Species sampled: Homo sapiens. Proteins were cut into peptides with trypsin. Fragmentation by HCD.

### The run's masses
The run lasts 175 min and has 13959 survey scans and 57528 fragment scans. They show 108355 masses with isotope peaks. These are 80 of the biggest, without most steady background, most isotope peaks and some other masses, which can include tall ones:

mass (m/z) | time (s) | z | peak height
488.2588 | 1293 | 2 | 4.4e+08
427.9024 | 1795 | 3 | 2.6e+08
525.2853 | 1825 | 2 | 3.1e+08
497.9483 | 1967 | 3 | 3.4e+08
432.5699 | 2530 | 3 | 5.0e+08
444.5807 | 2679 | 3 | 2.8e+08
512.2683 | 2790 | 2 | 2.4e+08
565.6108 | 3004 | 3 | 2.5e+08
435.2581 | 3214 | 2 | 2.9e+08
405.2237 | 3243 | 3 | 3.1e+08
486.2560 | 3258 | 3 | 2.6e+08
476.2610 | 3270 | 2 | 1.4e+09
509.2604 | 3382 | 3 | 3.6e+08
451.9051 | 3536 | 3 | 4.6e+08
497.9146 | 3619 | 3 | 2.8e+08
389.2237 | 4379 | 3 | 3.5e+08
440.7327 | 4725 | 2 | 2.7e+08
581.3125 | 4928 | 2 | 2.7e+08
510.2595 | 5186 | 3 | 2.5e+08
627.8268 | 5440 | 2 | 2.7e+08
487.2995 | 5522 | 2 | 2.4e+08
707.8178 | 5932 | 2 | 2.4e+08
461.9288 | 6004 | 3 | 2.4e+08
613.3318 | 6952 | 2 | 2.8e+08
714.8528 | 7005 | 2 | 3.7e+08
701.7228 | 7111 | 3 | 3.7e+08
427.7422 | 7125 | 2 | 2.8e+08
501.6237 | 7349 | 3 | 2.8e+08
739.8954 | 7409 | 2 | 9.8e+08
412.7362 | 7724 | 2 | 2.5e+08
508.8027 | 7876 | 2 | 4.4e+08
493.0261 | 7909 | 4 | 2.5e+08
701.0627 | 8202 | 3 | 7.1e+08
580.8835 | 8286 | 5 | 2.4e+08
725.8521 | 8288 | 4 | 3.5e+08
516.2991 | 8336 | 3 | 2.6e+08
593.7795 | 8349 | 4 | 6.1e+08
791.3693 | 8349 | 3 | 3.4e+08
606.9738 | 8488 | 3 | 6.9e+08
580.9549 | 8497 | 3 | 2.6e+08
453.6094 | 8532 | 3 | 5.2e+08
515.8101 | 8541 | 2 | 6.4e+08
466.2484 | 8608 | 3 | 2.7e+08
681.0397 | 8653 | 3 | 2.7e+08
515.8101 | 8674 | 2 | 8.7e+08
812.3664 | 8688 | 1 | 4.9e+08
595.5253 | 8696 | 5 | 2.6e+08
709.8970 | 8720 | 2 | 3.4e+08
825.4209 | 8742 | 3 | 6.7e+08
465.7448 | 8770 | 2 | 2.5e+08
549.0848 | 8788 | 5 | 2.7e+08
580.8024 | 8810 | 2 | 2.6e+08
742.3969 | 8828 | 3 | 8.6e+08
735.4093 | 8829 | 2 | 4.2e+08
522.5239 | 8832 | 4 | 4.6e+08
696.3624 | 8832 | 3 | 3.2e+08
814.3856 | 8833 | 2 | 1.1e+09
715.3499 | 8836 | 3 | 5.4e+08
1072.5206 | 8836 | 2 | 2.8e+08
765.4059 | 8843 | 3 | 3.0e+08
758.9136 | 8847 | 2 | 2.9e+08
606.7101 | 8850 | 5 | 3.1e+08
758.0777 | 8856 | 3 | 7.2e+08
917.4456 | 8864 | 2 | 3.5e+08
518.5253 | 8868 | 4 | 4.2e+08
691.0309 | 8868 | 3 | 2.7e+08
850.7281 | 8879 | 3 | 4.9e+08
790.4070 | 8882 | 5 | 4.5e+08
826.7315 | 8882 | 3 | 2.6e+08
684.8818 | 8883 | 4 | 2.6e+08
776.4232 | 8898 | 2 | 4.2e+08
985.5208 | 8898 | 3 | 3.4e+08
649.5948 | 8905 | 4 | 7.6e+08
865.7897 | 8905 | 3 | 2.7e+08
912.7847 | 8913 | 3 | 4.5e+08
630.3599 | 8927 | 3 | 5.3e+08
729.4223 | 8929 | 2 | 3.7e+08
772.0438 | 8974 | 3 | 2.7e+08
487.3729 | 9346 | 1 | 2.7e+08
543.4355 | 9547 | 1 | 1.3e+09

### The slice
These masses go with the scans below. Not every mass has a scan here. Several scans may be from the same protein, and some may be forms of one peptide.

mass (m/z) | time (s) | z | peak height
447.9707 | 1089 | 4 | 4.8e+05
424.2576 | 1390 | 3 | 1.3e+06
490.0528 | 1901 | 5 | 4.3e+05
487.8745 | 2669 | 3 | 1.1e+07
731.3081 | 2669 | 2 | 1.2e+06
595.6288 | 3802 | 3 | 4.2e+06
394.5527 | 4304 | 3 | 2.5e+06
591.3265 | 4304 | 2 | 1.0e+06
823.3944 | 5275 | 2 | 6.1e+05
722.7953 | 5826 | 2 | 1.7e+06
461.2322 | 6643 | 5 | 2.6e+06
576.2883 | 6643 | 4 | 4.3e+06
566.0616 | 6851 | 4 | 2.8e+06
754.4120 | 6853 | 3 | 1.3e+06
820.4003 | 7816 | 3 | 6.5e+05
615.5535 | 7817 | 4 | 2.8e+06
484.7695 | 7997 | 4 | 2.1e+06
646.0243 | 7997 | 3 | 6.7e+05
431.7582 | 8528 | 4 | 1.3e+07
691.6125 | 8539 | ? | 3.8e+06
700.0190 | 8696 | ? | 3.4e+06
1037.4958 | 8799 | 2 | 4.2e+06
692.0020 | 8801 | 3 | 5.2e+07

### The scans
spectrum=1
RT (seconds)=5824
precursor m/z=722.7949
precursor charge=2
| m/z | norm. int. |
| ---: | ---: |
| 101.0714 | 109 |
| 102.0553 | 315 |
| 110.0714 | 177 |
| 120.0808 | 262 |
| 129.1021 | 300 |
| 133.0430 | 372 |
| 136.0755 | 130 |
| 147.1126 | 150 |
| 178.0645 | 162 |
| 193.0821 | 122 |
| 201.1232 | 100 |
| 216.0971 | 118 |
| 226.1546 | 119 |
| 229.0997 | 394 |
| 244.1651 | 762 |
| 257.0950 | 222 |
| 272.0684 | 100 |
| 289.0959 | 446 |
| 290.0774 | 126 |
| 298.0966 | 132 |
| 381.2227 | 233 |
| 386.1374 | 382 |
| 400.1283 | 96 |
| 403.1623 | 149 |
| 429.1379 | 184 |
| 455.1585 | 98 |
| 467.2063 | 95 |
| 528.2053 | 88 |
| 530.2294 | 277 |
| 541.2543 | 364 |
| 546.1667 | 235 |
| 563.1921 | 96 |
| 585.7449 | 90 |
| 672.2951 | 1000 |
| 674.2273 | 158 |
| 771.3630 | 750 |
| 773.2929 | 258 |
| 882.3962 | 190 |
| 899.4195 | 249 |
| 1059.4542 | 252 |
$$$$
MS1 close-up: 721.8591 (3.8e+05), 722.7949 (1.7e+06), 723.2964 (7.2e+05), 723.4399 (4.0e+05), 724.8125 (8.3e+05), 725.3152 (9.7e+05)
Peptide: C(+39.99)LEC(+57.02)QVMC(+57.02)HPK
Certainty: leaning
Alternatives: -
Source protein: Citron Rho-interacting kinase (CIT, O14578), if the peptide is right
Fragment ions:
| m/z | ion |
|---|---|
| 101.0714 | Imm-Q |
| 102.0553 | Imm-E |
| 110.0714 | Imm-H |
| 129.1021 | y1-H2O+ |
| 133.0430 | Imm-C(cam) |
| 147.1126 | y1+ |
| 226.1546 | y2-H2O+ |
| 229.0997 | a2+ |
| 244.1651 | y2+ |
| 257.0950 | b2+ |
| 272.0684 | EC(+57.02)-H2O internal |
| 289.0959 | C(+57.02)Q internal |
| 290.0774 | EC(+57.02) internal |
| 298.0966 | C(+57.02)H internal |
| 381.2227 | y3+ |
| 386.1374 | b3+ |
| 403.1623 | LEC(+57.02) internal |
| 429.1379 | MC(+57.02)H internal |
| 528.2053 | VMC(+57.02)H internal |
| 530.2294 | y8++ |
| 541.2543 | y4+ |
| 546.1667 | b4+ |
| 585.7449 | y9-H2O++ |
| 672.2951 | y5+ |
| 674.2273 | b5+ |
| 771.3630 | y6+ |
| 773.2929 | b6+ |
| 882.3962 | y7-NH3+ |
| 899.4195 | y7+ |
| 1059.4542 | y8+ |

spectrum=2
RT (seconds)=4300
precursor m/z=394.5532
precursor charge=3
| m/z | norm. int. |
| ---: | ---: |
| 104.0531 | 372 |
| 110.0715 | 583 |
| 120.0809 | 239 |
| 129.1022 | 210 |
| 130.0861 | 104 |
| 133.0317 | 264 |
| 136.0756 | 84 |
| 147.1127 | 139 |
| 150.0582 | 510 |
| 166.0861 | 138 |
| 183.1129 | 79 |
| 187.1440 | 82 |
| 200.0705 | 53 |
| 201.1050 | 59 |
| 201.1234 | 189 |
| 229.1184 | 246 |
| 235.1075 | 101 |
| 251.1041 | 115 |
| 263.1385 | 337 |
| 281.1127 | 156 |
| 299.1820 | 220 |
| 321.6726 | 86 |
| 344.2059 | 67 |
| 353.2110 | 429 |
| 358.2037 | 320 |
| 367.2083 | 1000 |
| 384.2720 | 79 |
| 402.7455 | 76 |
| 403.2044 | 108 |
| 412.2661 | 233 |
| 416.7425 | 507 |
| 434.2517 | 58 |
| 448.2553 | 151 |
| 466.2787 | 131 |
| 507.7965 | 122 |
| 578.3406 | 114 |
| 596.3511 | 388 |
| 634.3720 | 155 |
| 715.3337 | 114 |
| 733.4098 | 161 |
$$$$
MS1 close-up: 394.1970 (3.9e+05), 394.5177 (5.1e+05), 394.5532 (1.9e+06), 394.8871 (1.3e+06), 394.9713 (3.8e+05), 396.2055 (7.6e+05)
Peptide: RAALPSHVVTM
Certainty: confident
Alternatives: -
Source protein: Citrate synthase, mitochondrial (CS, O75390)
Fragment ions:
| m/z | ion |
|---|---|
| 104.0531 | Imm-M |
| 110.0715 | Imm-H |
| 150.0582 | y1+ |
| 183.1129 | VT-H2O internal |
| 201.1234 | VT internal |
| 251.1041 | y2+ |
| 299.1820 | b3+ |
| 358.2037 | b7-H2O++ |
| 367.2083 | b7++ |
| 384.2720 | a4+ |
| 412.2661 | b4+ |
| 416.7425 | b8++ |
| 466.2787 | b9++ |
| 507.7965 | b10-H2O++ |
| 578.3406 | b6-H2O+ |
| 596.3511 | b6+ |
| 733.4098 | b7+ |

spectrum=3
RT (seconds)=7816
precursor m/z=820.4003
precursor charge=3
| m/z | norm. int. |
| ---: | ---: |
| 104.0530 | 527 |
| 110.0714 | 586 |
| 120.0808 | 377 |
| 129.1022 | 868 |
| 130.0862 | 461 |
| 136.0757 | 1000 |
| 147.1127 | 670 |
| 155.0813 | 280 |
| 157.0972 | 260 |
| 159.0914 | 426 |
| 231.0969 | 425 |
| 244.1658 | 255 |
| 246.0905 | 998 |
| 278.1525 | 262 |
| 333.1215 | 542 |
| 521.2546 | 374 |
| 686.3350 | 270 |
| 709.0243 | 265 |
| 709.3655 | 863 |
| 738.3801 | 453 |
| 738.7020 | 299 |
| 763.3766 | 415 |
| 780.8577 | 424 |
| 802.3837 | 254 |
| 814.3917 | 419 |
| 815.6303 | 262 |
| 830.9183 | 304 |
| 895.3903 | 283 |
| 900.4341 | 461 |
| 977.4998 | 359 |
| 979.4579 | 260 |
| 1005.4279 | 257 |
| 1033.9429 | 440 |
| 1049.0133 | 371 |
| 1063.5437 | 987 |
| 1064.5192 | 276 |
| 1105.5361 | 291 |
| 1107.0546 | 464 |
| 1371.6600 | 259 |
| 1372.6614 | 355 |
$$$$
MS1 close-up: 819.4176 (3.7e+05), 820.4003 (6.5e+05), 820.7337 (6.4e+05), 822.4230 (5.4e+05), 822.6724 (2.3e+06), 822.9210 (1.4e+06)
Peptide: MNSPGLQ(+0.98)TKEPSSSLHLEGWMK isolated at M+1
Certainty: tentative
Alternatives: MNSPGLQTKEPSSSLHLEGWMK isolated at M+2 (tentative)
Source protein: Citron Rho-interacting kinase (CIT, O14578)
Fragment ions (first sequence):
| m/z | ion |
|---|---|
| 104.0530 | Imm-M |
| 110.0714 | Imm-H |
| 129.1022 | y1-H2O+ |
| 130.0862 | y1-NH3+ |
| 147.1127 | y1+ |
| 155.0813 | PG internal |
| 159.0914 | Imm-W |
| 231.0969 | Q(+0.98)T internal |
| 246.0905 | b2+ |
| 278.1525 | y2+ |
| 333.1215 | b3+ |
| 521.2546 | y4+ |
| 686.3350 | y12++ |
| 763.3766 | y6+ |
| 814.3917 | p-NH3+++ |
| 900.4341 | y7+ |
| 977.4998 | y17-H2O++ |
| 1063.5437 | y19++ |
| 1107.0546 | y20++ |
| 1371.6600 | y12+ |
| 1372.6614 | y12+ 13C |

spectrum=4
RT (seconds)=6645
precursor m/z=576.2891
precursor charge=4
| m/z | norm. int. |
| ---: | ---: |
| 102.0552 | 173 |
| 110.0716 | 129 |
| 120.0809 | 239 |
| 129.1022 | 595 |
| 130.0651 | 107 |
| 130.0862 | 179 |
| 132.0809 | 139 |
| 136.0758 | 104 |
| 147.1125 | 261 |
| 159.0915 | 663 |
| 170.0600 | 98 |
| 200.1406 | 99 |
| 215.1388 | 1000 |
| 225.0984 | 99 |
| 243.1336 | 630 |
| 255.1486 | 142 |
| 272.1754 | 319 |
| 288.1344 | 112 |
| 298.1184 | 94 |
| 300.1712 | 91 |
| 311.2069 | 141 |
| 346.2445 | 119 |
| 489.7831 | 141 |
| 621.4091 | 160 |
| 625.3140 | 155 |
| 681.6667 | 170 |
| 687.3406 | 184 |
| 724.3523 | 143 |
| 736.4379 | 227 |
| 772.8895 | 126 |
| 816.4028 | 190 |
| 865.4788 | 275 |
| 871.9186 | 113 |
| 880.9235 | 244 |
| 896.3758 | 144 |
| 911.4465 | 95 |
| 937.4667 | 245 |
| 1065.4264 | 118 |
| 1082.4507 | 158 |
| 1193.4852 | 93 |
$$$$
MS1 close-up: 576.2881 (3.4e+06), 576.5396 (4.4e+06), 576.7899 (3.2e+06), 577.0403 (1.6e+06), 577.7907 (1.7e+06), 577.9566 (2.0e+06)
Peptide: IEWLESHQDADIEDFKAKK
Certainty: confident
Alternatives: -
Source protein: Endoplasmic reticulum chaperone BiP (HSPA5, P11021)
Fragment ions:
| m/z | ion |
|---|---|
| 102.0552 | Imm-E |
| 110.0716 | Imm-H |
| 120.0809 | Imm-F |
| 129.1022 | y1-H2O+ |
| 130.0862 | y1-NH3+ |
| 147.1125 | y1+ |
| 159.0915 | Imm-W |
| 200.1406 | KA internal |
| 215.1388 | a2+ |
| 225.0984 | SH internal |
| 243.1336 | b2+ |
| 272.1754 | WL-CO internal |
| 300.1712 | WL internal |
| 311.2069 | y5++ |
| 346.2445 | y3+ |
| 489.7831 | y8++ |
| 621.4091 | y5+ |
| 625.3140 | y16+++ |
| 687.3406 | y17+++ |
| 736.4379 | y6+ |
| 772.8895 | y13++ |
| 816.4028 | y14++ |
| 865.4788 | y7+ |
| 871.9186 | y15-H2O++ |
| 880.9235 | y15++ |
| 937.4667 | y16++ |

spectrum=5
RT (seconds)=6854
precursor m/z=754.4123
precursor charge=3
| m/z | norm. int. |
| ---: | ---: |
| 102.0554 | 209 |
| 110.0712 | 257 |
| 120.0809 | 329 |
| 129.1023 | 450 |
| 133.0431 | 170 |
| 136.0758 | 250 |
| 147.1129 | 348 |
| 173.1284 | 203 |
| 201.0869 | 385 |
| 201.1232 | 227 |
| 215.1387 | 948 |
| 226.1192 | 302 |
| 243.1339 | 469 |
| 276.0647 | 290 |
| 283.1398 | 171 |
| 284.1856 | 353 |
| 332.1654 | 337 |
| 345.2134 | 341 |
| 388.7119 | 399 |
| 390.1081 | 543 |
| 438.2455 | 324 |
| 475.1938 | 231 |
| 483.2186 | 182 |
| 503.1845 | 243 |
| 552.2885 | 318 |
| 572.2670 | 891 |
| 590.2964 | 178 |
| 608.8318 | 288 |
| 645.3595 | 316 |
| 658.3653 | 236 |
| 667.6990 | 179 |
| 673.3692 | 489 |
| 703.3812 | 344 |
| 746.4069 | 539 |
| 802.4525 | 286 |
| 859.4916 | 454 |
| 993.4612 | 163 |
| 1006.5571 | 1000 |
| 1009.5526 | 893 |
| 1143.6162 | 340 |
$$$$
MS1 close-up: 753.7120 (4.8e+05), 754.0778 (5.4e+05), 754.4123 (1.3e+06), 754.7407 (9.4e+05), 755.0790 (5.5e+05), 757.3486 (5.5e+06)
Peptide: LEPGSRHQLVGGNLVIMNPTK isolated at M+1
Certainty: fairly confident
Alternatives: -
Source protein: Contactin-2 (CNTN2, Q02246)
Fragment ions:
| m/z | ion |
|---|---|
| 102.0554 | Imm-E |
| 110.0712 | Imm-H |
| 129.1023 | y1-H2O+ |
| 147.1129 | y1+ |
| 215.1387 | a2+ |
| 243.1339 | b2+ |
| 345.2134 | y3+ |
| 590.2964 | y5+ |
| 673.3692 | y19+++ |
| 703.3812 | y6+ |
| 802.4525 | y7+ |
| 1009.5526 | y19++ |
| 1143.6162 | y11+ |

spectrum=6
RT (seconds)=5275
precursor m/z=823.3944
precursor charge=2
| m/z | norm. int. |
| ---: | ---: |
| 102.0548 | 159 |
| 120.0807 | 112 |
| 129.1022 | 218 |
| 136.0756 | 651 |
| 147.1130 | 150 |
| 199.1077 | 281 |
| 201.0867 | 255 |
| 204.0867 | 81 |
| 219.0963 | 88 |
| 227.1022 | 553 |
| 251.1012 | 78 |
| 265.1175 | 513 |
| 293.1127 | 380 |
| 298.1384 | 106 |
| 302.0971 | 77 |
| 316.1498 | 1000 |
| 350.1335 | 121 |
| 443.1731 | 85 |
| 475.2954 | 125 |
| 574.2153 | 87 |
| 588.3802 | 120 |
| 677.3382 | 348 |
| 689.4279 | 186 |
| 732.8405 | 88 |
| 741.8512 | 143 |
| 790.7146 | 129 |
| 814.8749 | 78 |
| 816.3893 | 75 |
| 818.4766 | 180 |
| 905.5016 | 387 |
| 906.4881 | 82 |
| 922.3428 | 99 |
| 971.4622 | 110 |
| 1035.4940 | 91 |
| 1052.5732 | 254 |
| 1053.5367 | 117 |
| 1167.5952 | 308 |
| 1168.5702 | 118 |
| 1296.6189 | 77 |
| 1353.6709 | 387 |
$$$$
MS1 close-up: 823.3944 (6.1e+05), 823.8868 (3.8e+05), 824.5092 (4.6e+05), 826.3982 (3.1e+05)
Peptide: YEGEDFSETLTRAK
Certainty: fairly confident
Alternatives: -
Source protein: Endoplasmic reticulum chaperone BiP (HSPA5, P11021)
Fragment ions:
| m/z | ion |
|---|---|
| 102.0548 | Imm-E |
| 120.0807 | Imm-F |
| 129.1022 | y1-H2O+ |
| 136.0756 | Imm-Y |
| 147.1130 | y1+ |
| 265.1175 | a2+ |
| 293.1127 | b2+ |
| 302.0971 | GED internal |
| 350.1335 | b3+ |
| 475.2954 | y4+ |
| 588.3802 | y5+ |
| 677.3382 | y12++ |
| 689.4279 | y6+ |
| 732.8405 | y13-H2O++ |
| 741.8512 | y13++ |
| 814.8749 | p-NH3++ |
| 818.4766 | y7+ |
| 905.5016 | y8+ |
| 1052.5732 | y9+ |
| 1167.5952 | y10+ |
| 1296.6189 | y11+ |
| 1353.6709 | y12+ |

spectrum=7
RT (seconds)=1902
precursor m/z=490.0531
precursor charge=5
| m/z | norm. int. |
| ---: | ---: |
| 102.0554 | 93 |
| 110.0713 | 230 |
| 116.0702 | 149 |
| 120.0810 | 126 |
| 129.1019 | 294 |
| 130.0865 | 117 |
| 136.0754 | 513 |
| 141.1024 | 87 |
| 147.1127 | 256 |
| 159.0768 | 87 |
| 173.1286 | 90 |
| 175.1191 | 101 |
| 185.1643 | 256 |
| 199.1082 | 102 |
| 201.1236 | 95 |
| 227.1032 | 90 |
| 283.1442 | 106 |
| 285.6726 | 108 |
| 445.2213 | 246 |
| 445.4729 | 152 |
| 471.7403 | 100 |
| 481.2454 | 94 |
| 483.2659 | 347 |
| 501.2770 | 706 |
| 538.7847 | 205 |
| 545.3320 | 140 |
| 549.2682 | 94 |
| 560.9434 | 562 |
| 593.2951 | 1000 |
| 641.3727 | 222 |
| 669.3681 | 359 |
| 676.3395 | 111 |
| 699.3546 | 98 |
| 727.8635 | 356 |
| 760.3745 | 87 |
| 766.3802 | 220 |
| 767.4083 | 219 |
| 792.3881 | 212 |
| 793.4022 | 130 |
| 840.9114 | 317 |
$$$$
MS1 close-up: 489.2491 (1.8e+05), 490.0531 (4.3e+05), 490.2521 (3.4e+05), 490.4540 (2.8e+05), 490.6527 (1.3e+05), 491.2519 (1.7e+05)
Peptide: RVASSPAPPEGPSHPREPSTPHR
Certainty: fairly confident
Alternatives: -
Source protein: Citron Rho-interacting kinase (CIT, O14578)
Fragment ions:
| m/z | ion |
|---|---|
| 102.0554 | Imm-E |
| 110.0713 | Imm-H |
| 120.0810 | b2-NH3++ |
| 159.0768 | AS internal |
| 175.1191 | y1+ |
| 199.1082 | TP internal |
| 227.1032 | PE internal |
| 481.2454 | y8-H2O++ |
| 483.2659 | b5-H2O+ |
| 501.2770 | b5+ |
| 538.7847 | y9++ |
| 549.2682 | PAPPEG internal |
| 560.9434 | y15+++ |
| 593.2951 | y16+++ |
| 641.3727 | a7+ |
| 669.3681 | b7+ |
| 699.3546 | y12++ |
| 727.8635 | y13++ |
| 792.3881 | y14++ |
| 840.9114 | y15++ |

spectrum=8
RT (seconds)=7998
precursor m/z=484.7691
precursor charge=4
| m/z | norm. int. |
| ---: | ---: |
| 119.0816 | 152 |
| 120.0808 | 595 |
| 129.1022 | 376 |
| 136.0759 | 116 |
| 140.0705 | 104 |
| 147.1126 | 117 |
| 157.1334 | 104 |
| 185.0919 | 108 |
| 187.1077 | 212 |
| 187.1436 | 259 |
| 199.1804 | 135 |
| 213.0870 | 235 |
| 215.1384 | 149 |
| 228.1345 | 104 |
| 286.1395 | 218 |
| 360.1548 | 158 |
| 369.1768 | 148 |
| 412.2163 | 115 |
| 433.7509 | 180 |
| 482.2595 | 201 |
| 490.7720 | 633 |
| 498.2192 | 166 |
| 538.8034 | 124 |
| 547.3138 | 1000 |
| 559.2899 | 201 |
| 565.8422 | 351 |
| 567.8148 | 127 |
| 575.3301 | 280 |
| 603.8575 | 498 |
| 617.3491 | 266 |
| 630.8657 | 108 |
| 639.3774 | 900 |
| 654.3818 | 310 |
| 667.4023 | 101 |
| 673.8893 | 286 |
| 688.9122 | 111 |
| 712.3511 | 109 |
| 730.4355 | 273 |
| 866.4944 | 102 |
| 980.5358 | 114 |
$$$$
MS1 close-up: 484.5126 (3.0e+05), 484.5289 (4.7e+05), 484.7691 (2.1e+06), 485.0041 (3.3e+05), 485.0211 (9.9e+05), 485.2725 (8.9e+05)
Peptide: ETIGDLTILNAQLRHGGK
Certainty: fairly confident
Alternatives: -
Source protein: Contactin-2 (CNTN2, Q02246)
Fragment ions:
| m/z | ion |
|---|---|
| 129.1022 | y1-H2O+ |
| 147.1126 | y1+ |
| 187.1077 | y2-NH3+ |
| 187.1436 | TI-CO internal |
| 213.0870 | b2-H2O+ |
| 215.1384 | TI internal |
| 228.1345 | LN internal |
| 286.1395 | IGD internal |
| 433.7509 | y8++ |
| 482.2595 | y9-NH3++ |
| 490.7720 | y9++ |
| 498.2192 | b5-H2O+ |
| 538.8034 | y10-NH3++ |
| 547.3138 | y10++ |
| 603.8575 | y11++ |
| 654.3818 | y12++ |
| 667.4023 | y6+ |
| 712.3511 | b7-H2O+ |
| 866.4944 | y8+ |
| 980.5358 | y9+ |

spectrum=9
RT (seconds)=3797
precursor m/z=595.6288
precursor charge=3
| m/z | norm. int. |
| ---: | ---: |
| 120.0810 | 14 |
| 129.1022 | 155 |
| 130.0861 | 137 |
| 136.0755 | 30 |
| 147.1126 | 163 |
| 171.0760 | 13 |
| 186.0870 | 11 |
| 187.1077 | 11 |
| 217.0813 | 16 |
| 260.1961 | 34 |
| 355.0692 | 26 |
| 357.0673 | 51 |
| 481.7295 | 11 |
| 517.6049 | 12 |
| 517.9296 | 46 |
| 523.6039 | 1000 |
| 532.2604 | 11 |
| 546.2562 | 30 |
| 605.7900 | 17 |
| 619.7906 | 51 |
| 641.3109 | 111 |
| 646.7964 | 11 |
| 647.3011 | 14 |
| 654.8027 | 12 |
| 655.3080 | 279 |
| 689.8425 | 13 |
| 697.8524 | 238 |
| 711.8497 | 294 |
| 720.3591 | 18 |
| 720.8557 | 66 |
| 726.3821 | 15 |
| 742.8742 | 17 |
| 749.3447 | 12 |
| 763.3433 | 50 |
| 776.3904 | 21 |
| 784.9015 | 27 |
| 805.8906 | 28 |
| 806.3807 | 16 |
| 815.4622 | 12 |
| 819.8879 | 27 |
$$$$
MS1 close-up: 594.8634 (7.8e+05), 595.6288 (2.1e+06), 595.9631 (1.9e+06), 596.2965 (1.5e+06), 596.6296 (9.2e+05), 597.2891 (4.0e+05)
Peptide: TDPRYTC(+57.02)QREFALK
Certainty: tentative
Alternatives: -
Source protein: Citrate synthase, mitochondrial (CS, O75390), if the peptide is right
Fragment ions:
| m/z | ion |
|---|---|
| 120.0810 | Imm-F |
| 129.1022 | y1-H2O+ |
| 130.0861 | y1-NH3+ |
| 136.0755 | Imm-Y |
| 147.1126 | y1+ |
| 217.0813 | b2+ |
| 260.1961 | y2+ |
| 523.6039 | y12+++ |
| 763.3433 | b12++ |
| 776.3904 | y12-NH3++ |
| 784.9015 | y12++ |
| 819.8879 | b13++ |

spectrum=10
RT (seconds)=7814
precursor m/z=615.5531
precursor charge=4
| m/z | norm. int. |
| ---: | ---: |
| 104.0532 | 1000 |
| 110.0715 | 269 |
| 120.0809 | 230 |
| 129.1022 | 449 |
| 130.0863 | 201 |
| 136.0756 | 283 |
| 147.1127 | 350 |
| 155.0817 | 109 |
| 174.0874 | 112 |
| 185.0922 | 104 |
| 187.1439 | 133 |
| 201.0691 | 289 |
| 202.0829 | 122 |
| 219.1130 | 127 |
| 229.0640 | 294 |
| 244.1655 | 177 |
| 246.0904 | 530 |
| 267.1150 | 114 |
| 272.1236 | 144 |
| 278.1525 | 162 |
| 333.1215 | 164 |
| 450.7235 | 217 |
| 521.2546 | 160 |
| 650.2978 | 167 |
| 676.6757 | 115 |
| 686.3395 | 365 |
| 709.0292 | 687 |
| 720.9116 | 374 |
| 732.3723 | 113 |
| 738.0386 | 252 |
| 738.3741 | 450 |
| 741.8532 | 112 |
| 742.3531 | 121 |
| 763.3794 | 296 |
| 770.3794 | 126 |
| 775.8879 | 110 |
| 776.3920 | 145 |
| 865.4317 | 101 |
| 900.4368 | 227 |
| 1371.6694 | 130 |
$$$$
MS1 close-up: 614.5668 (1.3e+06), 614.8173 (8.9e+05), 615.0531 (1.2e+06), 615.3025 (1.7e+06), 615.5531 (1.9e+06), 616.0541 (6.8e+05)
Peptide: MNSPGLQTKEPSSSLHLEGWMK isolated at M+2
Certainty: confident
Alternatives: -
Source protein: Citron Rho-interacting kinase (CIT, O14578)
Fragment ions:
| m/z | ion |
|---|---|
| 104.0532 | Imm-M |
| 110.0715 | Imm-H |
| 129.1022 | y1-H2O+ |
| 130.0863 | y1-NH3+ |
| 147.1127 | y1+ |
| 155.0817 | PG internal |
| 174.0874 | NS-CO internal |
| 185.0922 | SP internal |
| 202.0829 | NS internal |
| 229.0640 | b2-NH3+ |
| 246.0904 | b2+ |
| 272.1236 | PSS internal |
| 278.1525 | y2+ |
| 333.1215 | b3+ |
| 450.7235 | y7++ |
| 521.2546 | y4+ |
| 650.2978 | y5+ |
| 676.6757 | y18+++ |
| 686.3395 | y12++ |
| 709.0292 | y19+++ |
| 738.0386 | y20+++ |
| 738.3741 | y20+++ 13C |
| 741.8532 | y13-H2O++ |
| 742.3531 | y13-NH3++ |
| 763.3794 | y6+ |
| 770.3794 | b15-H2O++ |
| 865.4317 | y15++ |
| 900.4368 | y7+ |
| 1371.6694 | y12+ |

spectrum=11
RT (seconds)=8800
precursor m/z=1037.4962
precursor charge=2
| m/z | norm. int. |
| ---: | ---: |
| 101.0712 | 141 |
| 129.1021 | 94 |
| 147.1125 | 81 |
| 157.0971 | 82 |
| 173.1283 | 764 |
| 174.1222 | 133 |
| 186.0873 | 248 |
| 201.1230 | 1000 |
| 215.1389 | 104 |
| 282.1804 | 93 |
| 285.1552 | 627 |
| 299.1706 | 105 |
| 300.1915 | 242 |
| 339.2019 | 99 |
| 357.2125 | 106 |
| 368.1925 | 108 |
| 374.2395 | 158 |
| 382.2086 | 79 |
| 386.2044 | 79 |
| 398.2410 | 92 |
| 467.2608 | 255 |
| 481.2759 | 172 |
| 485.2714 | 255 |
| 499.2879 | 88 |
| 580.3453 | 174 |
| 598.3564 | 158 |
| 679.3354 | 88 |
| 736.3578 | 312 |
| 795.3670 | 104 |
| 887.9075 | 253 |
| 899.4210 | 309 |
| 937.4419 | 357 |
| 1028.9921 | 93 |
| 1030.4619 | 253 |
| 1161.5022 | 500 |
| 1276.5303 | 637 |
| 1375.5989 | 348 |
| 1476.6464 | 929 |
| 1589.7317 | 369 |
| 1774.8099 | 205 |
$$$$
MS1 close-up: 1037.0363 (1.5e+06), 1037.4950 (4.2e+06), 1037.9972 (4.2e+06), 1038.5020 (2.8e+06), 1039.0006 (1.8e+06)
Peptide: TVVGQITVDMMYGGMRGMK
Certainty: confident
Alternatives: -
Source protein: Citrate synthase, mitochondrial (CS, O75390)
Fragment ions:
| m/z | ion |
|---|---|
| 101.0712 | Imm-Q |
| 129.1021 | y1-H2O+ |
| 147.1125 | y1+ |
| 157.0971 | VG internal |
| 173.1283 | a2+ |
| 186.0873 | GQ internal |
| 201.1230 | b2+ |
| 215.1389 | IT internal |
| 282.1804 | b3-H2O+ |
| 285.1552 | VGQ internal |
| 299.1706 | GQI internal |
| 300.1915 | b3+ |
| 339.2019 | b4-H2O+ |
| 357.2125 | b4+ |
| 398.2410 | VGQI internal |
| 467.2608 | b5-H2O+ |
| 485.2714 | b5+ |
| 580.3453 | b6-H2O+ |
| 598.3564 | b6+ |
| 679.3354 | y6+ |
| 736.3578 | y7+ |
| 795.3670 | y14++ |
| 887.9075 | y16++ |
| 899.4210 | y8+ |
| 937.4419 | y17++ |
| 1028.9921 | p-NH3++ |
| 1030.4619 | y9+ |
| 1161.5022 | y10+ |
| 1276.5303 | y11+ |
| 1375.5989 | y12+ |
| 1476.6464 | y13+ |
| 1589.7317 | y14+ |
| 1774.8099 | y16+ |

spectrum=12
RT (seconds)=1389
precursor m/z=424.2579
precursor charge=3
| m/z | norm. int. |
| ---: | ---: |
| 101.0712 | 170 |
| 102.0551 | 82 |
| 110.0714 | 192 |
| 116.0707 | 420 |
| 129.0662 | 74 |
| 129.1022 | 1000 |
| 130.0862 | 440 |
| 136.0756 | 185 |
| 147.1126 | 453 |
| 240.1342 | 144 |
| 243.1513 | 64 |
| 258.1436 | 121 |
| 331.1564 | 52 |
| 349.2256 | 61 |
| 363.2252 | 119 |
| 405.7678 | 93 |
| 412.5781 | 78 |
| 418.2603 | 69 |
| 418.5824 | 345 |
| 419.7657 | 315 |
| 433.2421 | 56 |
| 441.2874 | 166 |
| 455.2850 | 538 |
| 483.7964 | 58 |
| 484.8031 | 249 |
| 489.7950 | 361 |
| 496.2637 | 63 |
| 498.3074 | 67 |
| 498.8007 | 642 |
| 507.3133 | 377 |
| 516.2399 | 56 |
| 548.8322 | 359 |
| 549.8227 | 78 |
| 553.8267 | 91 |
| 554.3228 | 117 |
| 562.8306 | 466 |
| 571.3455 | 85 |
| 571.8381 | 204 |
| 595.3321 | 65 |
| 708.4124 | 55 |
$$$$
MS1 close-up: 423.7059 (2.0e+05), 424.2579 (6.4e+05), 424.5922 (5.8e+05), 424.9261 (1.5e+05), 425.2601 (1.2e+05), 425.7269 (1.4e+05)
Peptide: RAREVLLASQK
Certainty: confident
Alternatives: -
Source protein: Small ribosomal subunit protein bS16m (MRPS16, Q9Y3D3)
Fragment ions:
| m/z | ion |
|---|---|
| 101.0712 | Imm-Q |
| 102.0551 | Imm-E |
| 129.1022 | y1-H2O+ |
| 130.0862 | y1-NH3+ |
| 147.1126 | y1+ |
| 258.1436 | y2-NH3+ |
| 363.2252 | b6++ |
| 418.5824 | p-NH3+++ |
| 419.7657 | b7++ |
| 433.2421 | y4+ |
| 455.2850 | b8++ |
| 489.7950 | b9-H2O++ |
| 496.2637 | b4-NH3+ |
| 498.8007 | b9++ |
| 548.8322 | y10-H2O++ |
| 553.8267 | b10-H2O++ |
| 554.3228 | b10-NH3++ |
| 562.8306 | b10++ |
| 595.3321 | b5-NH3+ |
| 708.4124 | b6-NH3+ |

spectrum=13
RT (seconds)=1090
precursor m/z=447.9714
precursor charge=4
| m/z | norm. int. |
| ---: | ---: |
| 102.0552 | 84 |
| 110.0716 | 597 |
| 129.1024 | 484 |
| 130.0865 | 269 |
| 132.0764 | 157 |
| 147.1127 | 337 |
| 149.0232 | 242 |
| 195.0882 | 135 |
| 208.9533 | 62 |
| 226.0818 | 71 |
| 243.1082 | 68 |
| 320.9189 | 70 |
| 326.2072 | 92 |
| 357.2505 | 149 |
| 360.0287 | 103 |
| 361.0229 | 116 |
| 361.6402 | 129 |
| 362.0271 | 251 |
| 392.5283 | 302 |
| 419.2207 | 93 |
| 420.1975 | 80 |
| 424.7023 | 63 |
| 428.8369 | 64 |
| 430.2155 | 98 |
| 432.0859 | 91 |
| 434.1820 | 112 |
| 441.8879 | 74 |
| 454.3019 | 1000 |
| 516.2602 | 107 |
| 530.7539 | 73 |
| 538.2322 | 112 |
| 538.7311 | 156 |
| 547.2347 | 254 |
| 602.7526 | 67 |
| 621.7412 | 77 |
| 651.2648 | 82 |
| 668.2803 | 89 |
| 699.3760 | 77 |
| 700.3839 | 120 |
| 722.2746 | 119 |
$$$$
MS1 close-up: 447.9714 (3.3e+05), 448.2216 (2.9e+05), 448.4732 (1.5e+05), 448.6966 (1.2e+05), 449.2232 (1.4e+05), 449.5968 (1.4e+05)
Peptide: NQTRNPENHEDPPLK
Certainty: fairly confident
Alternatives: -
Source protein: tRNA (guanine(37)-N(1))-methyltransferase (TRMT5, Q32P41)
Fragment ions:
| m/z | ion |
|---|---|
| 102.0552 | Imm-E |
| 110.0716 | Imm-H |
| 129.1024 | y1-H2O+ |
| 130.0865 | y1-NH3+ |
| 147.1127 | y1+ |
| 226.0818 | b2-NH3+ |
| 243.1082 | b2+ |
| 357.2505 | y3+ |
| 392.5283 | y10+++ |
| 454.3019 | y4+ |
| 516.2602 | y13+++ |
| 530.7539 | y9-H2O++ |
| 668.2803 | b11++ |
| 722.2746 | PENHED internal |

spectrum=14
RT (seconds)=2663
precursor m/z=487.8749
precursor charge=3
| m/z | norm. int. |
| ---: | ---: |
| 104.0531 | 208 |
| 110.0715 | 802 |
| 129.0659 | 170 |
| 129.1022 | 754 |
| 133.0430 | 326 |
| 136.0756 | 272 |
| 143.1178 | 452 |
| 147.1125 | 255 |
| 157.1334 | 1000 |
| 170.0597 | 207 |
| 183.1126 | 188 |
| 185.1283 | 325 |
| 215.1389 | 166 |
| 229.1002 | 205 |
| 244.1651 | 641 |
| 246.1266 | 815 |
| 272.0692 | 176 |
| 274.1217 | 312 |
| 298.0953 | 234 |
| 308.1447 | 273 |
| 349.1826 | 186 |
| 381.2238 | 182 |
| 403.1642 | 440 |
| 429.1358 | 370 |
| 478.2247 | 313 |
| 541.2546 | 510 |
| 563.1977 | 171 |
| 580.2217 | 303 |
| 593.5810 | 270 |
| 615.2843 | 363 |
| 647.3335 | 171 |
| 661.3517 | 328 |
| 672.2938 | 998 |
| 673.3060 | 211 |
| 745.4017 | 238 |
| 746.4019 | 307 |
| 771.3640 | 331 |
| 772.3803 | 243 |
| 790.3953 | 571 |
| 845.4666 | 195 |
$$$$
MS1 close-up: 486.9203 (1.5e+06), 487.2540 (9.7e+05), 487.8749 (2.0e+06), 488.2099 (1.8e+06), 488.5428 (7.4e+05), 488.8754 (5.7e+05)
Peptide: C(+57.02)LEC(+57.02)QVMC(+57.02)HPK
Certainty: confident
Alternatives: -
Source protein: Citron Rho-interacting kinase (CIT, O14578)
Fragment ions:
| m/z | ion |
|---|---|
| 104.0531 | Imm-M |
| 110.0715 | Imm-H |
| 129.1022 | y1-H2O+ |
| 133.0430 | a1+ |
| 147.1125 | y1+ |
| 244.1651 | y2+ |
| 246.1266 | a2+ |
| 274.1217 | b2+ |
| 298.0953 | C(+57.02)H internal |
| 381.2238 | y3+ |
| 403.1642 | b3+ |
| 429.1358 | MC(+57.02)H internal |
| 541.2546 | y4+ |
| 563.1977 | b4+ |
| 672.2938 | y5+ |
| 771.3640 | y6+ |

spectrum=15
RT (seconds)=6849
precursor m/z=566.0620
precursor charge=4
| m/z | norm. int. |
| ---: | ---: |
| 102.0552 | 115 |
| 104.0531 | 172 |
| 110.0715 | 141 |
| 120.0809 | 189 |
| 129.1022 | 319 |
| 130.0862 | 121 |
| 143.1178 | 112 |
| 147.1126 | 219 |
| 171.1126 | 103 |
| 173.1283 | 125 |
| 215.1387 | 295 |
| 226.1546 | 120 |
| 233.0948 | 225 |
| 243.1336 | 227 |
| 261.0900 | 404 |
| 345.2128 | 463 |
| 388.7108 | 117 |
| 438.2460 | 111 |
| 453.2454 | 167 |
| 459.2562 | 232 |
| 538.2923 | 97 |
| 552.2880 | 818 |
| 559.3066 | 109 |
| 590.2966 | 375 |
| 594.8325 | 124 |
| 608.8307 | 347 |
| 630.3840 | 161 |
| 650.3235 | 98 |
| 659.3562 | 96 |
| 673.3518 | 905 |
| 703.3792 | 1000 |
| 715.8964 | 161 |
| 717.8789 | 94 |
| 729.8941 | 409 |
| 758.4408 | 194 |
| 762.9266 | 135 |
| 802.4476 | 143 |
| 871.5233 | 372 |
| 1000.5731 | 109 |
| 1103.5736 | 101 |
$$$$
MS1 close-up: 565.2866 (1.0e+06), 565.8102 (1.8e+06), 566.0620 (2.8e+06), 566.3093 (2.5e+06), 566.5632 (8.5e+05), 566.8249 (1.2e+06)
Peptide: LEPGSRHQLVGGNLVIMNPTK isolated at M+1
Certainty: fairly confident
Alternatives: -
Source protein: Contactin-2 (CNTN2, Q02246)
Fragment ions:
| m/z | ion |
|---|---|
| 102.0552 | Imm-E |
| 104.0531 | Imm-M |
| 110.0715 | Imm-H |
| 129.1022 | y1-H2O+ |
| 130.0862 | y1-NH3+ |
| 147.1126 | y1+ |
| 215.1387 | a2+ |
| 243.1336 | b2+ |
| 345.2128 | y3+ |
| 459.2562 | y4+ |
| 559.3066 | b10++ |
| 590.2966 | y5+ |
| 673.3518 | b13++ |
| 703.3792 | y6+ |
| 729.8941 | b14++ |
| 802.4476 | y7+ |

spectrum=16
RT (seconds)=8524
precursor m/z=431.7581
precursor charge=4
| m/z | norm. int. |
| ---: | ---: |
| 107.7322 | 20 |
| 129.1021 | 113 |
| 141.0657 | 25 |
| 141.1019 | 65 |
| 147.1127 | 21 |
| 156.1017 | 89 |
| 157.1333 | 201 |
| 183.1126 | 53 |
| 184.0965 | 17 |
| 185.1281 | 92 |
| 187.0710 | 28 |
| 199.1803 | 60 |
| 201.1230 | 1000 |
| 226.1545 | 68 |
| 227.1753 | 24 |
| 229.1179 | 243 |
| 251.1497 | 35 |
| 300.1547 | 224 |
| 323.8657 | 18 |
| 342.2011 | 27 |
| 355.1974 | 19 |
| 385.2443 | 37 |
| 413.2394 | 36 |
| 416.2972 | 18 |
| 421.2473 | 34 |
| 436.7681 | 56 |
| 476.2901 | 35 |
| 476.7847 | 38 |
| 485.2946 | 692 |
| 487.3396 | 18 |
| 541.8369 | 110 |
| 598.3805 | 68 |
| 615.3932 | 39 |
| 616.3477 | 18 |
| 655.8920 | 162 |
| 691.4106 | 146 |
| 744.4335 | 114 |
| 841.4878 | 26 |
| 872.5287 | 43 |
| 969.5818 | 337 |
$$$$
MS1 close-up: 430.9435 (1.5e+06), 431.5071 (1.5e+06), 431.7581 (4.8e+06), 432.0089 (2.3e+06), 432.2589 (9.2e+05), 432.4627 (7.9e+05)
Peptide: DILADLIPKEQARIK isolated at M+1
Certainty: confident
Alternatives: -
Source protein: Citrate synthase, mitochondrial (CS, O75390)
Fragment ions:
| m/z | ion |
|---|---|
| 129.1021 | y1-H2O+ |
| 147.1127 | y1+ |
| 157.1333 | LA-CO internal |
| 185.1281 | LA internal |
| 187.0710 | AD internal |
| 199.1803 | IL-CO internal |
| 201.1230 | a2+ |
| 226.1545 | PK internal |
| 227.1753 | IL internal |
| 229.1179 | b2+ |
| 300.1547 | LAD internal |
| 323.8657 | y8+++ |
| 342.2011 | b3+ |
| 355.1974 | PKE internal |
| 385.2443 | a4+ |
| 413.2394 | b4+ |
| 416.2972 | y3+ |
| 436.7681 | y7++ |
| 476.2901 | y8-H2O++ |
| 476.7847 | y8-NH3++ |
| 485.2946 | y8++ |
| 487.3396 | y4+ |
| 541.8369 | y9++ |
| 598.3805 | y10++ |
| 615.3932 | y5+ |
| 655.8920 | y11++ |
| 691.4106 | y12++ |
| 744.4335 | y6+ |
| 872.5287 | y7+ |
| 969.5818 | y8+ |

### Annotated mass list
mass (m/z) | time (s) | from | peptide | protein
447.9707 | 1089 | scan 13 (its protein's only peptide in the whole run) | NQTRNPENHEDPPLK | TRMT5 (rests on one peptide)
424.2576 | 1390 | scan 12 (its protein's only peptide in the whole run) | RAREVLLASQK | MRPS16 (rests on one peptide)
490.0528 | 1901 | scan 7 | RVASSPAPPEGPSHPREPSTPHR | CIT
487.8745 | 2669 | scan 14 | C(+57.02)LEC(+57.02)QVMC(+57.02)HPK | CIT
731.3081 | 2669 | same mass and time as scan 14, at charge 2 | C(+57.02)LEC(+57.02)QVMC(+57.02)HPK | CIT
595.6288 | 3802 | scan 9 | TDPRYTC(+57.02)QREFALK (uncertain) | CS, if the peptide is right
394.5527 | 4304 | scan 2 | RAALPSHVVTM | CS
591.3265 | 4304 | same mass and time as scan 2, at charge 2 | RAALPSHVVTM | CS
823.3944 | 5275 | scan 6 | YEGEDFSETLTRAK | HSPA5
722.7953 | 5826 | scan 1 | C(+39.99)LEC(+57.02)QVMC(+57.02)HPK (uncertain) | CIT, if the peptide is right
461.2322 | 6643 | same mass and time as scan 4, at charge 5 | IEWLESHQDADIEDFKAKK | HSPA5
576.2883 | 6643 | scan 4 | IEWLESHQDADIEDFKAKK | HSPA5
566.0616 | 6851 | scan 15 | LEPGSRHQLVGGNLVIMNPTK isolated at M+1 | CNTN2
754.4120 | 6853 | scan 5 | LEPGSRHQLVGGNLVIMNPTK isolated at M+1 | CNTN2
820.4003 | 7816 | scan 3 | MNSPGLQ(+0.98)TKEPSSSLHLEGWMK isolated at M+1 (uncertain) | CIT
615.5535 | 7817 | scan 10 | MNSPGLQTKEPSSSLHLEGWMK isolated at M+2 | CIT
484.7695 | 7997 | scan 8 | ETIGDLTILNAQLRHGGK | CNTN2
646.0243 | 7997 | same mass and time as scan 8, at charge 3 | ETIGDLTILNAQLRHGGK | CNTN2
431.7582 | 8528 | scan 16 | DILADLIPKEQARIK isolated at M+1 | CS
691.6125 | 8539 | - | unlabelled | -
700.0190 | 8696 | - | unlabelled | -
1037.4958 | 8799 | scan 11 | TVVGQITVDMMYGGMRGMK | CS
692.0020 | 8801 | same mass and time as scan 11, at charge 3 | TVVGQITVDMMYGGMRGMK | CS

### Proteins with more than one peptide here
- Scans 2, 11 and 16: 3 peptides of Citrate synthase, mitochondrial (CS, O75390). These scans cover residues 35-49, 58-76 and 144-154 of its 466 residues. Scan 9 may belong here too.
- Scans 3, 7, 10 and 14: 3 peptides of Citron Rho-interacting kinase (CIT, O14578). These scans cover residues 1392-1402, 1430-1451 and 1936-1958 of its 2027 residues. Scan 1 may belong here too.
- Scans 4 and 6: 2 peptides of Endoplasmic reticulum chaperone BiP (HSPA5, P11021). These scans cover residues 313-326 and 602-620 of its 654 residues.
- Scans 5, 8 and 15: 2 peptides of Contactin-2 (CNTN2, Q02246). These scans cover residues 82-102 and 567-584 of its 1040 residues.